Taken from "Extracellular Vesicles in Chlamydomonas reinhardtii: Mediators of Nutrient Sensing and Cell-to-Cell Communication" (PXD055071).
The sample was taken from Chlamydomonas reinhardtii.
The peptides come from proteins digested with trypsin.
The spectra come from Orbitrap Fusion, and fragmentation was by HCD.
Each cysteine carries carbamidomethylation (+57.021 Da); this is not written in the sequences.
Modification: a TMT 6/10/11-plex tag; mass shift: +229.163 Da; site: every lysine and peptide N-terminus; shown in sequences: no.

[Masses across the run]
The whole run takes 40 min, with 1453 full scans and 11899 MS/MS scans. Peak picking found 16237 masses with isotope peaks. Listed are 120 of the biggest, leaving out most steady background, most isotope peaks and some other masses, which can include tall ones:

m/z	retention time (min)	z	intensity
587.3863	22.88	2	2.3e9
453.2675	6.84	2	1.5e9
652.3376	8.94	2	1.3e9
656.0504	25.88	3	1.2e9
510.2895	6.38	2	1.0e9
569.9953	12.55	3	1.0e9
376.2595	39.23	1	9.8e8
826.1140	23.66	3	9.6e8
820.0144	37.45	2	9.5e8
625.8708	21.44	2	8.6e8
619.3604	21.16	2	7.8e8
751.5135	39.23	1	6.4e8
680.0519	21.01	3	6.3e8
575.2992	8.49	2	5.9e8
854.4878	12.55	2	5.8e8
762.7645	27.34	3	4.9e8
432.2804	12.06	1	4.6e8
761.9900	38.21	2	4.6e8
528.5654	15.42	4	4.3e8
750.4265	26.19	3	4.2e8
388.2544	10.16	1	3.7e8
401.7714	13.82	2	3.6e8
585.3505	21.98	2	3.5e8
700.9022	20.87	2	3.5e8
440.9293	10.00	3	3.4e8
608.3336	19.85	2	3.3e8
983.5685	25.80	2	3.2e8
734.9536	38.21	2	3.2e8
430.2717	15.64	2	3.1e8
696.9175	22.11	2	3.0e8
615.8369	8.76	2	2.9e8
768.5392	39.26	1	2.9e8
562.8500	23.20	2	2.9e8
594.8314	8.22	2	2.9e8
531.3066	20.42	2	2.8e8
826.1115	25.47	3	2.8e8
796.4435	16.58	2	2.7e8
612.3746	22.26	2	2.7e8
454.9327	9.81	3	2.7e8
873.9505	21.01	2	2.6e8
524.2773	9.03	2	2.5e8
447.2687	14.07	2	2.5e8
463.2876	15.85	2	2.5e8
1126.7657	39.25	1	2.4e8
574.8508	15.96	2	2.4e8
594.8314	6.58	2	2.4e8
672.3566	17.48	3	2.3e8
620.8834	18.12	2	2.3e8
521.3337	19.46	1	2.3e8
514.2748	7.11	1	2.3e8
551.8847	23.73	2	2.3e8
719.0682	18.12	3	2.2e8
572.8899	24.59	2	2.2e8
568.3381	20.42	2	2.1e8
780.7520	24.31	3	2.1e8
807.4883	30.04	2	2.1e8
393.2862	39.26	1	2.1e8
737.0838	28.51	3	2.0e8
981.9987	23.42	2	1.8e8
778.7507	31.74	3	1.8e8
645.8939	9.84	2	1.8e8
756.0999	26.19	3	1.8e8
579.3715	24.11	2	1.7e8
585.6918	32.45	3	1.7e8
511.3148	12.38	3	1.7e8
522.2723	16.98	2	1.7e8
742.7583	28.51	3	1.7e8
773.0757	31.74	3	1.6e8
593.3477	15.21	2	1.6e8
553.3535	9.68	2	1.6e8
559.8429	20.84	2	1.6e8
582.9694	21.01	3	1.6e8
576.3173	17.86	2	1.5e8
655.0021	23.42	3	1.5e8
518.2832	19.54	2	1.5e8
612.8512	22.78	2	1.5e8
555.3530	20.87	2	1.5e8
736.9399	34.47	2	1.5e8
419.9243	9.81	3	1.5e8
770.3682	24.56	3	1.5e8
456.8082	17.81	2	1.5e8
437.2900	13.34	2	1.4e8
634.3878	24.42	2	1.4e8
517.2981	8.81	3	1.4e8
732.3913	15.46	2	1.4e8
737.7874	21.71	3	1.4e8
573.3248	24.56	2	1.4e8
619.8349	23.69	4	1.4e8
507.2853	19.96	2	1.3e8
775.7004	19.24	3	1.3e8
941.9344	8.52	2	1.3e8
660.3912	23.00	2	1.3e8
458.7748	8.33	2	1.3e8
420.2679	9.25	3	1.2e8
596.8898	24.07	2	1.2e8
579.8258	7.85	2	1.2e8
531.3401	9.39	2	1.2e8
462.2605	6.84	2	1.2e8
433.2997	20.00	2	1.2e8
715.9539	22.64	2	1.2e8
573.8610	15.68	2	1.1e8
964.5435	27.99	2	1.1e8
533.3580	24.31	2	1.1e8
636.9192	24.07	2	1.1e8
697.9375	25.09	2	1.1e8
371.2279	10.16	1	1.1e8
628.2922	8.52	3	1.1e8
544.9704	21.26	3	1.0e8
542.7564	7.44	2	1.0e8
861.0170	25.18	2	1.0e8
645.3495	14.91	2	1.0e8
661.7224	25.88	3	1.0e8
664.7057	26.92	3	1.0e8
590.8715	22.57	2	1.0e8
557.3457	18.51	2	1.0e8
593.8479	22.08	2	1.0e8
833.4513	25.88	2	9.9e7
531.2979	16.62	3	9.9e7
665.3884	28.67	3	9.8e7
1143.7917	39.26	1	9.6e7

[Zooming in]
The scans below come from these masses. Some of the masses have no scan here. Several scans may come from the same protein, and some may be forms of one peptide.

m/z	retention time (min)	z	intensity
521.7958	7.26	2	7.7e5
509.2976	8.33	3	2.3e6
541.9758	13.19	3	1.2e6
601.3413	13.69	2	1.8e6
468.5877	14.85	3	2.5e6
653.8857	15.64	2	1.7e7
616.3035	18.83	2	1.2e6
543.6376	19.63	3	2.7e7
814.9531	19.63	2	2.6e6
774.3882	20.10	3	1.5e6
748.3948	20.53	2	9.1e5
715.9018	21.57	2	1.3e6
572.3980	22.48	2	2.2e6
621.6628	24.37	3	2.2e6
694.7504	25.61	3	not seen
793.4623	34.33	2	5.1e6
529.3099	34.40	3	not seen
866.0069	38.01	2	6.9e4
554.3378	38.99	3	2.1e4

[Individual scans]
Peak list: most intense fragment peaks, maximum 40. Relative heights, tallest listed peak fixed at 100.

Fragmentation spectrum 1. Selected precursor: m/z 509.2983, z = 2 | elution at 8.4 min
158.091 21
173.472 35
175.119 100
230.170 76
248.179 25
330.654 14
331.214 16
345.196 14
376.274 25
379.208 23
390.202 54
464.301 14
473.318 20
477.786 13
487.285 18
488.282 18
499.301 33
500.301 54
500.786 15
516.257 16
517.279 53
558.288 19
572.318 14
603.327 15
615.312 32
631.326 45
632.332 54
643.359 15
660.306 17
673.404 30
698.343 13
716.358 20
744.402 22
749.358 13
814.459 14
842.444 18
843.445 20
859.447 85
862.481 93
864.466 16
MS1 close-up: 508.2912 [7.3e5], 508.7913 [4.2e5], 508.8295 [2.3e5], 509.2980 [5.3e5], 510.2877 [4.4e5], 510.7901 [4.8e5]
Ion assignments: 175.119: y1+ | 230.170: whole tag | 500.301: precursor-H2O++ | 673.404: y7+ | 744.402: b6+ | 158.091: y1-NH3+ | 500.786: precursor-NH3++ | 643.359: b5+ | 345.196: b1+ | 572.318: b4+
Best match: DGAVATVR
Probability correct: 0.70
From: a variant or close relative of Phosphodiesterase (CHLRE_02g143350v5, A0A2K3E413), if the peptide is right

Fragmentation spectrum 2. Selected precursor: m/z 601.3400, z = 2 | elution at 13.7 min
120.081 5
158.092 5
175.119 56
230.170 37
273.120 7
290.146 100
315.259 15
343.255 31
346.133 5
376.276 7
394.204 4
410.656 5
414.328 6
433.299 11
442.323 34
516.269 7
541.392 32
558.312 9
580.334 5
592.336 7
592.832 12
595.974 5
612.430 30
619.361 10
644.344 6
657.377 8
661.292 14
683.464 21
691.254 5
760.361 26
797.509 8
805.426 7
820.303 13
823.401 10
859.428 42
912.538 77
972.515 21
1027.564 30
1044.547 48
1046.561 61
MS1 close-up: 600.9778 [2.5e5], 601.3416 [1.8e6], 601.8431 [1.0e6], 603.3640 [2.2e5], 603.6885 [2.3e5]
Ion assignments: 290.146: y2+ | 912.538: b7+ | 175.119: y1+ | 859.428: y8+ | 230.170: whole tag | 442.323: b2+ | 541.392: b3+ | 343.255: b1+ | 612.430: b4+ | 1027.564: b8+ | 760.361: y7+ | 683.464: b5+ | 315.259: a1+ | 661.292: y6+ | 592.832: precursor-NH3++ | 797.509: b6+ | 273.120: y2-NH3+ | 592.336: precursor-H2O++ | 414.328: a2+ | 158.092: y1-NH3+
Best match: LVVAANDDR
Probability correct: 0.99
From: NACHT domain-containing protein (CHLRE_17g723450v5, A0A2K3CQG1)

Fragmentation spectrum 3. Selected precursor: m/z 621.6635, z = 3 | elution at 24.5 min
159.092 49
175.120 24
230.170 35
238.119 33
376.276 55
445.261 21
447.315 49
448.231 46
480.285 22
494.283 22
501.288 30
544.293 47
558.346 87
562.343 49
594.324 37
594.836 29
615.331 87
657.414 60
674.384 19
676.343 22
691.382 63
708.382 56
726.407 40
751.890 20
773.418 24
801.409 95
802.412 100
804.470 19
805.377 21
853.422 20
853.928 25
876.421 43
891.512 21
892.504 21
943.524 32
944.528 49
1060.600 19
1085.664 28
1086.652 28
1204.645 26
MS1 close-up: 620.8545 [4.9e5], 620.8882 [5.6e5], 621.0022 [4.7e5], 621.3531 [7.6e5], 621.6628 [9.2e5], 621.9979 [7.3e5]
Ion assignments: 708.382: b11++ | 159.092: imm W | 448.231: y3+ | 876.421: y7+ | 726.407: b5-NH3+ | 594.324: b9++ | 230.170: whole tag | 175.120: y1+ | 676.343: y5+ | 494.283: b7++ | 751.890: b12++
Best match: RVSNGPFAEIDSWR
Probability correct: 0.90
From: Uncharacterized protein (CHLRE_10g463370v5, A0A2K3DC16)
Probable second peptide in the scan: AQDAWPASLEDAK, 3+, precursor 620.67. Ions: 376.276: y1+ | 447.315: y2+ | 544.293: b3+ | 562.343: y3+ | 615.331: b4+ | 691.382: y4+ | 801.409: b5+ | 804.470: y5+

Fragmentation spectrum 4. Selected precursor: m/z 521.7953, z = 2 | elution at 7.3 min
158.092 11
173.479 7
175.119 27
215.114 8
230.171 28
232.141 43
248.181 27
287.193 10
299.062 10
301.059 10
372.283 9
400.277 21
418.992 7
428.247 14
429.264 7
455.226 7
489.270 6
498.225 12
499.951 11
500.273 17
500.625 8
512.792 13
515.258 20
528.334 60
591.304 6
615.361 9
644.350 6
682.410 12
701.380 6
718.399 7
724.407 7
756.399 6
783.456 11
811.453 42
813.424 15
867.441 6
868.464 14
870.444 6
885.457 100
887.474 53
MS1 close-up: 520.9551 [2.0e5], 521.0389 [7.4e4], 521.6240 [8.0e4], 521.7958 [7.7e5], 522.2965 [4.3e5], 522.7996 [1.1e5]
Ion assignments: 528.334: b3+ | 232.141: y2+ | 811.453: b6+ | 230.171: whole tag | 175.119: y1+ | 400.277: b2+ | 515.258: y5+ | 512.792: precursor-H2O++ | 682.410: b5+ | 158.092: y1-NH3+ | 783.456: a6+ | 287.193: b1+ | 372.283: a2+ | 215.114: y2-NH3+ | 756.399: y7+
Best match: GIQPGEGR
Probability correct: 0.99
From: Golgi apparatus protein 1 (CHLRE_01g032450v5, A0A2K3E6T0)

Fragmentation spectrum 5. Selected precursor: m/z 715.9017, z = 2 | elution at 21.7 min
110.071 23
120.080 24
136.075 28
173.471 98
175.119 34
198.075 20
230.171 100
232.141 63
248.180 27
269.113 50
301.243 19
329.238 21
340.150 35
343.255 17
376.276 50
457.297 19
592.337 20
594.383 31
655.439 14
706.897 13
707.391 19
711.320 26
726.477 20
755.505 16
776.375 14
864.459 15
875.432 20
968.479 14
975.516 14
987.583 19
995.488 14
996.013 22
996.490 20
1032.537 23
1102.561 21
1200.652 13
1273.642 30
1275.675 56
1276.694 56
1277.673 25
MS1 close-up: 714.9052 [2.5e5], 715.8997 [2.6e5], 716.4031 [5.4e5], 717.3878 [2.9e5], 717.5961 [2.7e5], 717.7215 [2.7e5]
Ion assignments: 230.171: whole tag | 232.141: y2+ | 175.119: y1+ | 120.080: imm F | 329.238: b1+ | 1102.561: y10+ | 726.477: b5+ | 875.432: y8+ | 301.243: a1+ | 707.391: precursor-NH3++ | 987.583: b7+ | 457.297: b2+ | 655.439: b4+ | 776.375: y7+ | 706.897: precursor-H2O++
Best match: VQVVAFNPDGR
Probability correct: 0.99
From: NACHT domain-containing protein (CHLRE_17g723450v5, A0A2K3CQG1)

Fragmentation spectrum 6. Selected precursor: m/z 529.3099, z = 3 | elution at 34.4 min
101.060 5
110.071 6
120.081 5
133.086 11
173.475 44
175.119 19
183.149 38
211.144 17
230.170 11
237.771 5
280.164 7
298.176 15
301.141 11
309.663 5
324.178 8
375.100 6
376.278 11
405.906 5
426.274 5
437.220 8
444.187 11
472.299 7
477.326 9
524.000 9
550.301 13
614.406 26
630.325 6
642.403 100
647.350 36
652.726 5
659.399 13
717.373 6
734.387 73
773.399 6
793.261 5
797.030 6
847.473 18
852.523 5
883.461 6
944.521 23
Ion assignments: 642.403: b4+ | 734.387: y6+ | 183.149: int(IP-CO) | 647.350: y5+ | 614.406: a4+ | 944.521: y8+ | 175.119: y1+ | 847.473: y7+ | 211.144: int(IP) | 298.176: int(PIS) | 550.301: y4+ | 230.170: whole tag | 437.220: y3+ | 324.178: y5++ | 280.164: int(PIS-H2O) | 472.299: b2+ | 630.325: y5-NH3+ | 852.523: b6+ | 120.081: imm F
Best match: ELGIPISPLFDR
Probability correct: 0.95
From: Phosphodiesterase (CHLRE_02g143350v5, A0A2K3E413)

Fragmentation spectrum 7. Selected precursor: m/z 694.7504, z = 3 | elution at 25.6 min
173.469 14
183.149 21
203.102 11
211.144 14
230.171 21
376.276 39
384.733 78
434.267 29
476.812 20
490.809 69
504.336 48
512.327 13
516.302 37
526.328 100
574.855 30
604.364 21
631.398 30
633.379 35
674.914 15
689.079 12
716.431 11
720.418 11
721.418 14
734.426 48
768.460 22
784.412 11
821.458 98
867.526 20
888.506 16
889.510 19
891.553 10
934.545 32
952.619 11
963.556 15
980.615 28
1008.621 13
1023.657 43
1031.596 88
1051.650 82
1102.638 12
Ion assignments: 526.328: b8++ | 821.458: y5+ | 1031.596: y7+ | 1051.650: b8+ | 384.733: b5++ | 490.809: b7++ | 504.336: y2+ | 734.426: y4+ | 1023.657: a8+ | 376.276: y1+ | 516.302: y7++ | 633.379: y3+ | 934.545: y6+ | 631.398: b10++ | 574.855: b9++ | 434.267: b6++ | 980.615: b7+ | 768.460: b5+ | 230.171: whole tag | 183.149: int(PL-CO) | 867.526: b6+ | 674.914: b11++ | 211.144: int(PL) | 1102.638: y8+ | 689.079: precursor-NH3+++ | 716.431: b12-H2O++ | 952.619: a7+
Best match: RPGLDVLAPLSTEQK
Probability correct: 0.99
From: Phosphodiesterase (CHLRE_02g143350v5, A0A2K3E413)

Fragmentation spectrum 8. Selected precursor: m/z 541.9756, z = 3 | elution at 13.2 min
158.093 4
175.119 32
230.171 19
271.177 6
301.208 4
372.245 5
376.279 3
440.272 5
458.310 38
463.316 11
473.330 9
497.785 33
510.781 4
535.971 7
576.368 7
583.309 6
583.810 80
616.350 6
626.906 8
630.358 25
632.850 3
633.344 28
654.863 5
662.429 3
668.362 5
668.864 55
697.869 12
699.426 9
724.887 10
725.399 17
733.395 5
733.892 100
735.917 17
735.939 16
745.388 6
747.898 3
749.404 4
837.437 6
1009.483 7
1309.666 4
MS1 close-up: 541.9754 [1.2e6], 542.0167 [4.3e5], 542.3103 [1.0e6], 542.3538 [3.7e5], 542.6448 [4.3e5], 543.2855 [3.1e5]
Ion assignments: 583.810: b6++ | 668.864: b8++ | 458.310: y4+ | 497.785: b4++ | 175.119: y1+ | 633.344: b7++ | 630.358: y6+ | 230.171: whole tag | 725.399: b9++ | 535.971: precursor-H2O+++ | 616.350: y9++ | 745.388: y7+ | 271.177: y2-NH3+ | 440.272: b3++ | 158.093: y1-NH3+
Best match: YKEDGDVAIR
Probability correct: 0.99
From: RRM domain-containing protein (CHLRE_16g674250v5, A0A2K3CVI3)

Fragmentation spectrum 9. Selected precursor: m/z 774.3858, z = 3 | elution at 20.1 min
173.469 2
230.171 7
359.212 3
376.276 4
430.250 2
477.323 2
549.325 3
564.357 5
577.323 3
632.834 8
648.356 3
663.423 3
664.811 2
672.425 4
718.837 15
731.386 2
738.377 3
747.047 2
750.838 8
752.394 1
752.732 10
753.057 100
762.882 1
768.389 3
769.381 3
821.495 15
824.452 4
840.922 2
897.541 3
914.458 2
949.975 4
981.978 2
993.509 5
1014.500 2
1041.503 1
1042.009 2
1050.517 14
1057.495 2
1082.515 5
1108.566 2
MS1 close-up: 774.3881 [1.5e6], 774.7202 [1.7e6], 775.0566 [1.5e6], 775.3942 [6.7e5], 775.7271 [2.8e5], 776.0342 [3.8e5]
Ion assignments: 753.057: precursor-CH4SO+++ | 821.495: y6+ | 632.834: y10++ | 750.838: b11++ | 230.171: whole tag | 564.357: y3+ | 949.975: y16-CH4SO++ | 376.276: y1+ | 549.325: a3+ | 648.356: b4+ | 768.389: precursor-H2O+++ | 663.423: y4+ | 359.212: b1+ | 577.323: b3+ | 981.978: y16++ | 477.323: y2+ | 1057.495: b7+ | 430.250: b2+ | 1108.566: y9+ | 664.811: b9++
Best match: EAFAM[+15.9949]FDRDGDGTVSTK
Probability correct: 0.99
From: Caltractin (CHLRE_03g210177v5, A8JBV7)

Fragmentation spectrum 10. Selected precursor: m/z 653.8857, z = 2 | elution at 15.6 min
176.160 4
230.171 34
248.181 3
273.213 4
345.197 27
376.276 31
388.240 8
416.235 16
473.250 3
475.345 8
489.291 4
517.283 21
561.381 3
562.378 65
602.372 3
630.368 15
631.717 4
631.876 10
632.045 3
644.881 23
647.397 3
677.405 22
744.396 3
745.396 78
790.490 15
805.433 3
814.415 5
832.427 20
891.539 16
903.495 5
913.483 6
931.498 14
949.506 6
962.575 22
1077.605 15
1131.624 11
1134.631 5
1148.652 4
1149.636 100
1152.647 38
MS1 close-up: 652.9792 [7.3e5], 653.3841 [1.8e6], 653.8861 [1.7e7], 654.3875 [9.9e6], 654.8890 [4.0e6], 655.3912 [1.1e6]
Ion assignments: 745.396: b5+ | 562.378: y3+ | 230.171: whole tag | 376.276: y1+ | 345.197: b1+ | 644.881: precursor-H2O++ | 677.405: y4+ | 962.575: y7+ | 517.283: b3+ | 832.427: b6+ | 891.539: y6+ | 416.235: b2+ | 790.490: y5+ | 630.368: b4+ | 931.498: b7+ | 388.240: a2+ | 475.345: y2+ | 913.483: b7-H2O+ | 903.495: a7+ | 814.415: b6-H2O+ | 489.291: a3+ | 602.372: a4+
Best match: DATLN[+0.9840]SVK
Probability correct: 0.99
From: Uncharacterized protein (CHLRE_10g463370v5, A0A2K3DC16)

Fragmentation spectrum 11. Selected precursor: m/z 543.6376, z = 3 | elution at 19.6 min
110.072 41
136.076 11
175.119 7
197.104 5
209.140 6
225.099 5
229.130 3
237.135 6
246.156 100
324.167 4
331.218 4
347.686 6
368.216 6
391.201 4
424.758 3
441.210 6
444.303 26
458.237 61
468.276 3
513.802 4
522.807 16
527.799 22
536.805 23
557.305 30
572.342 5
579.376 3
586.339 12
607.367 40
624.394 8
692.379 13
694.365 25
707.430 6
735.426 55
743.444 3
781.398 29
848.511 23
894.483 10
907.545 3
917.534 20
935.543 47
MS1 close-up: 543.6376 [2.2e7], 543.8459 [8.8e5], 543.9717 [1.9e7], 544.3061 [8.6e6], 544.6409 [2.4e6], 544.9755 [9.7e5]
Ion assignments: 246.156: y2+ | 458.237: y4+ | 735.426: b4+ | 935.543: b6+ | 110.072: imm H | 607.367: b3+ | 557.305: y5+ | 781.398: y7+ | 444.303: b2+ | 694.365: y6+ | 536.805: b7++ | 848.511: b5+ | 527.799: b7-H2O++ | 917.534: b6-H2O+ | 692.379: b10++ | 586.339: b8++ | 136.076: imm Y | 894.483: y8+ | 175.119: y1+ | 237.135: int(HV) | 347.686: y6++ | 441.210: y4-NH3+ | 707.430: a4+ | 209.140: int(HV-CO) | 225.099: int(SH) | 197.104: int(SH-CO) | 324.167: int(SHV) | 391.201: y7++ | 331.218: b1+ | 229.130: y2-NH3+ | 907.545: a6+ | 579.376: a3+
Best match: TLYQLSHVPDAR
Probability correct: 0.99
From: Rhodanese domain-containing protein (CHLRE_01g028950v5, A0A2K3E6L6)

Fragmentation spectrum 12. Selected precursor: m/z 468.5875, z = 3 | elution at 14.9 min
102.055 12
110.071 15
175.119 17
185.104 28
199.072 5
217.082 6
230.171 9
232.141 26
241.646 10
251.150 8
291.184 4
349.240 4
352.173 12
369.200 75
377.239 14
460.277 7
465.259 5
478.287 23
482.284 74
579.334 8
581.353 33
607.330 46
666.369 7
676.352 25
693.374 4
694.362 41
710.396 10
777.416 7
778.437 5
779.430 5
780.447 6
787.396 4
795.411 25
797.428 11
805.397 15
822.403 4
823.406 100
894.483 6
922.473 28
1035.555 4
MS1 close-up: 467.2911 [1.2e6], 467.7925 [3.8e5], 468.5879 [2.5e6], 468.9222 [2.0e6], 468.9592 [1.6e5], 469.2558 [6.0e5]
Ion assignments: 823.406: b5+ | 369.200: y3+ | 482.284: y4+ | 607.330: b3+ | 694.362: b4+ | 581.353: y5+ | 922.473: b6+ | 185.104: y3++ | 232.141: y2+ | 795.411: a5+ | 676.352: b4-H2O+ | 478.287: b2+ | 175.119: y1+ | 110.071: imm H | 805.397: b5-H2O+ | 377.239: b1+ | 102.055: imm E | 352.173: y3-NH3+ | 797.428: y7+ | 710.396: y6+ | 241.646: y4++ | 230.171: whole tag | 251.150: int(IH) | 579.334: a3+ | 460.277: b2-H2O+ | 666.369: a4+ | 894.483: a6+ | 217.082: int(ES) | 465.259: y4-NH3+ | 199.072: int(ES-H2O) | 693.374: y6-NH3+ | 1035.555: b7+ | 349.240: a1+ | 291.184: y5++
Best match: FTESEVIHGR
Probability correct: 0.99
From: Chlorophyll a-b binding protein, chloroplastic (Lhca1, Q05093)

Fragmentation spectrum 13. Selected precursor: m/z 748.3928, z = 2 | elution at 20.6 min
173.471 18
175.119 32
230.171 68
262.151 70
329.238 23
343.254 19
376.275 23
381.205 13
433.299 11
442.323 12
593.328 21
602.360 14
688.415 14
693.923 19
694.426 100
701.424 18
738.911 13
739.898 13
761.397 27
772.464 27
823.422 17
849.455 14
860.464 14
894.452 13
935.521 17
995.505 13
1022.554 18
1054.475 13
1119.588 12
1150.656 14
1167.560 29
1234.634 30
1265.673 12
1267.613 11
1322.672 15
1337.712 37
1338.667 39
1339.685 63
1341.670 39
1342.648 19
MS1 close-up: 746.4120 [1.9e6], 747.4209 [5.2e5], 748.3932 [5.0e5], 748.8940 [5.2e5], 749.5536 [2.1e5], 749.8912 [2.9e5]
Ion assignments: 262.151: y2+ | 230.171: whole tag | 175.119: y1+ | 1234.634: b9+ | 1167.560: y10+ | 772.464: b5+ | 329.238: b1+ | 701.424: b4+ | 1022.554: b7+ | 935.521: b6+ | 602.360: b3+ | 1054.475: y9+ | 442.323: b2+
Best match: VLCVAYSPDSR
Probability correct: 0.99
From: NACHT domain-containing protein (CHLRE_17g723450v5, A0A2K3CQG1)

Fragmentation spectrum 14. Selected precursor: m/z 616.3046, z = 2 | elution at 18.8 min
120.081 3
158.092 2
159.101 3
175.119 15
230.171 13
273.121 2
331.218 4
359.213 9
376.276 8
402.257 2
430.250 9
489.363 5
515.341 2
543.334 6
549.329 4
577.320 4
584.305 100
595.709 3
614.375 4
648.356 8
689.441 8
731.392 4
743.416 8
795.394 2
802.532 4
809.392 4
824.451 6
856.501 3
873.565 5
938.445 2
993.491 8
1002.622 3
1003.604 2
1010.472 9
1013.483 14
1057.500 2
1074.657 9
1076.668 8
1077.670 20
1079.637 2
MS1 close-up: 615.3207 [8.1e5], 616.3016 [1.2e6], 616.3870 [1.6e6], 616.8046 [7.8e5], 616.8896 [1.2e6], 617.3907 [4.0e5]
Compared with scan 9, the neutral mass is about 1089.54 Da lighter. Recurring here: scan 9's b1+, b2+, b3+ and b4+.
Ion assignments: 584.305: precursor-CH4SO++ | 175.119: y1+ | 230.171: whole tag | 359.213: b1+ | 430.250: b2+ | 993.491: b7-CH4SO+ | 648.356: b4+ | 731.392: b5-CH4SO+ | 549.329: a3+ | 577.320: b3+ | 809.392: y7-CH4SO+ | 331.218: a1+ | 120.081: imm F | 402.257: a2+ | 795.394: b5+ | 158.092: y1-NH3+ | 273.121: y2-NH3+
Best match: EAFAM[+15.9949]FDR
Probability correct: 0.99
From: Caltractin (CHLRE_03g210177v5, A8JBV7)
Probable second peptide in the scan: EAIAEIK, 2+, precursor 616.39. Ions: 376.276: y1+ | 489.363: y2+ | 543.334: b3+ | 614.375: b4+ | 689.441: y4+ | 743.416: b5+ | 856.501: b6+ | 873.565: y6+

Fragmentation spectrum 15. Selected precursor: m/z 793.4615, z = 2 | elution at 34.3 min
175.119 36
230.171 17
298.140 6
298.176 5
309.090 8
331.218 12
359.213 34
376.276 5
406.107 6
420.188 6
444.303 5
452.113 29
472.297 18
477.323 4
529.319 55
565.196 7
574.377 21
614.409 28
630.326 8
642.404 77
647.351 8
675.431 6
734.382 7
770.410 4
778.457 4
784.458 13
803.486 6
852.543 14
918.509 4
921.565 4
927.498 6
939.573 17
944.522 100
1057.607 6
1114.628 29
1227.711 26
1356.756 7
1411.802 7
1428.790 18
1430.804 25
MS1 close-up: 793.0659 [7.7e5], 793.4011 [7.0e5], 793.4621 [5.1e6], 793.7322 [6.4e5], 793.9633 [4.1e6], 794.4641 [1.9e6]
Same neutral mass as scan 6, at another charge and at about the same time. Shared peaks include that scan's b2+, b4+, b6+, y1+, y5+, y6+ and y8+.
Ion assignments: 944.522: y8+ | 642.404: b4+ | 529.319: b3+ | 175.119: y1+ | 359.213: b1+ | 1114.628: y10+ | 614.409: a4+ | 1227.711: y11+ | 472.297: b2+ | 230.171: whole tag | 939.573: b7+ | 852.543: b6+ | 784.458: precursor-H2O++ | 331.218: a1+ | 630.326: y5-NH3+ | 647.351: y5+ | 734.382: y6+ | 1411.802: b11+ | 927.498: y8-NH3+ | 1057.607: y9+ | 420.188: y3-NH3+ | 444.303: a2+ | 298.176: int(PIS) | 921.565: b7-H2O+
Best match: ELGIPISPLFDR
Probability correct: 0.95
From: Phosphodiesterase (CHLRE_02g143350v5, A0A2K3E413)

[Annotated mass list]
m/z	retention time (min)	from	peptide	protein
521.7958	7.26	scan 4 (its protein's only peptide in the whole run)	GIQPGEGR	Golgi apparatus protein 1 (A0A2K3E6T0) (rests on one peptide)
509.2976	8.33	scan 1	DGAVATVR (uncertain)	a variant or close relative of Phosphodiesterase (A0A2K3E413), if the peptide is right
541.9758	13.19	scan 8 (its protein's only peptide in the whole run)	YKEDGDVAIR	RRM domain-containing protein (A0A2K3CVI3) (rests on one peptide)
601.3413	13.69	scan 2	LVVAANDDR	NACHT domain-containing protein (A0A2K3CQG1)
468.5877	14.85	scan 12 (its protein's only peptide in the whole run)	FTESEVIHGR	Lhca1 (rests on one peptide)
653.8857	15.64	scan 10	DATLN[+0.9840]SVK	Uncharacterized protein (A0A2K3DC16)
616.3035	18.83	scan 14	EAFAM[+15.9949]FDR	Caltractin (A8JBV7)
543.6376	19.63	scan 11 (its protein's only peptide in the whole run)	TLYQLSHVPDAR	Rhodanese domain-containing protein (A0A2K3E6L6) (rests on one peptide)
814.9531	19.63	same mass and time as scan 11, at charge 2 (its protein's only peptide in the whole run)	TLYQLSHVPDAR	Rhodanese domain-containing protein (A0A2K3E6L6) (rests on one peptide)
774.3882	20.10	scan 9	EAFAM[+15.9949]FDRDGDGTVSTK	Caltractin (A8JBV7)
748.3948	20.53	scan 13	VLCVAYSPDSR	NACHT domain-containing protein (A0A2K3CQG1)
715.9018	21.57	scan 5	VQVVAFNPDGR	NACHT domain-containing protein (A0A2K3CQG1)
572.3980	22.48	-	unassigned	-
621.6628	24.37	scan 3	RVSNGPFAEIDSWR	Uncharacterized protein (A0A2K3DC16)
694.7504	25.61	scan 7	RPGLDVLAPLSTEQK	Phosphodiesterase (A0A2K3E413)
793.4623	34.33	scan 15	ELGIPISPLFDR	Phosphodiesterase (A0A2K3E413)
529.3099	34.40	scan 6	ELGIPISPLFDR	Phosphodiesterase (A0A2K3E413)
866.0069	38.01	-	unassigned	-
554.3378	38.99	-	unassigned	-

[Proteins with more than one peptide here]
- Scans 2, 5 and 13: 3 peptides of NACHT domain-containing protein (CHLRE_17g723450v5, A0A2K3CQG1). These scans cover residues 1015-1025, 1326-1336 and 1696-1704 of its 1807 residues.
- Scans 3 and 10: 2 peptides of Uncharacterized protein (CHLRE_10g463370v5, A0A2K3DC16). These scans cover residues 69-76 and 183-196 of its 380 residues.
- Scans 6, 7 and 15: 2 peptides of Phosphodiesterase (CHLRE_02g143350v5, A0A2K3E413). These scans cover residues 1001-1015 and 1140-1151 of its 1235 residues. Scan 1 may belong here too.
- Scans 9 and 14: 2 peptides of Caltractin (CHLRE_03g210177v5, A8JBV7). These scans cover residues 27-43 of its 171 residues.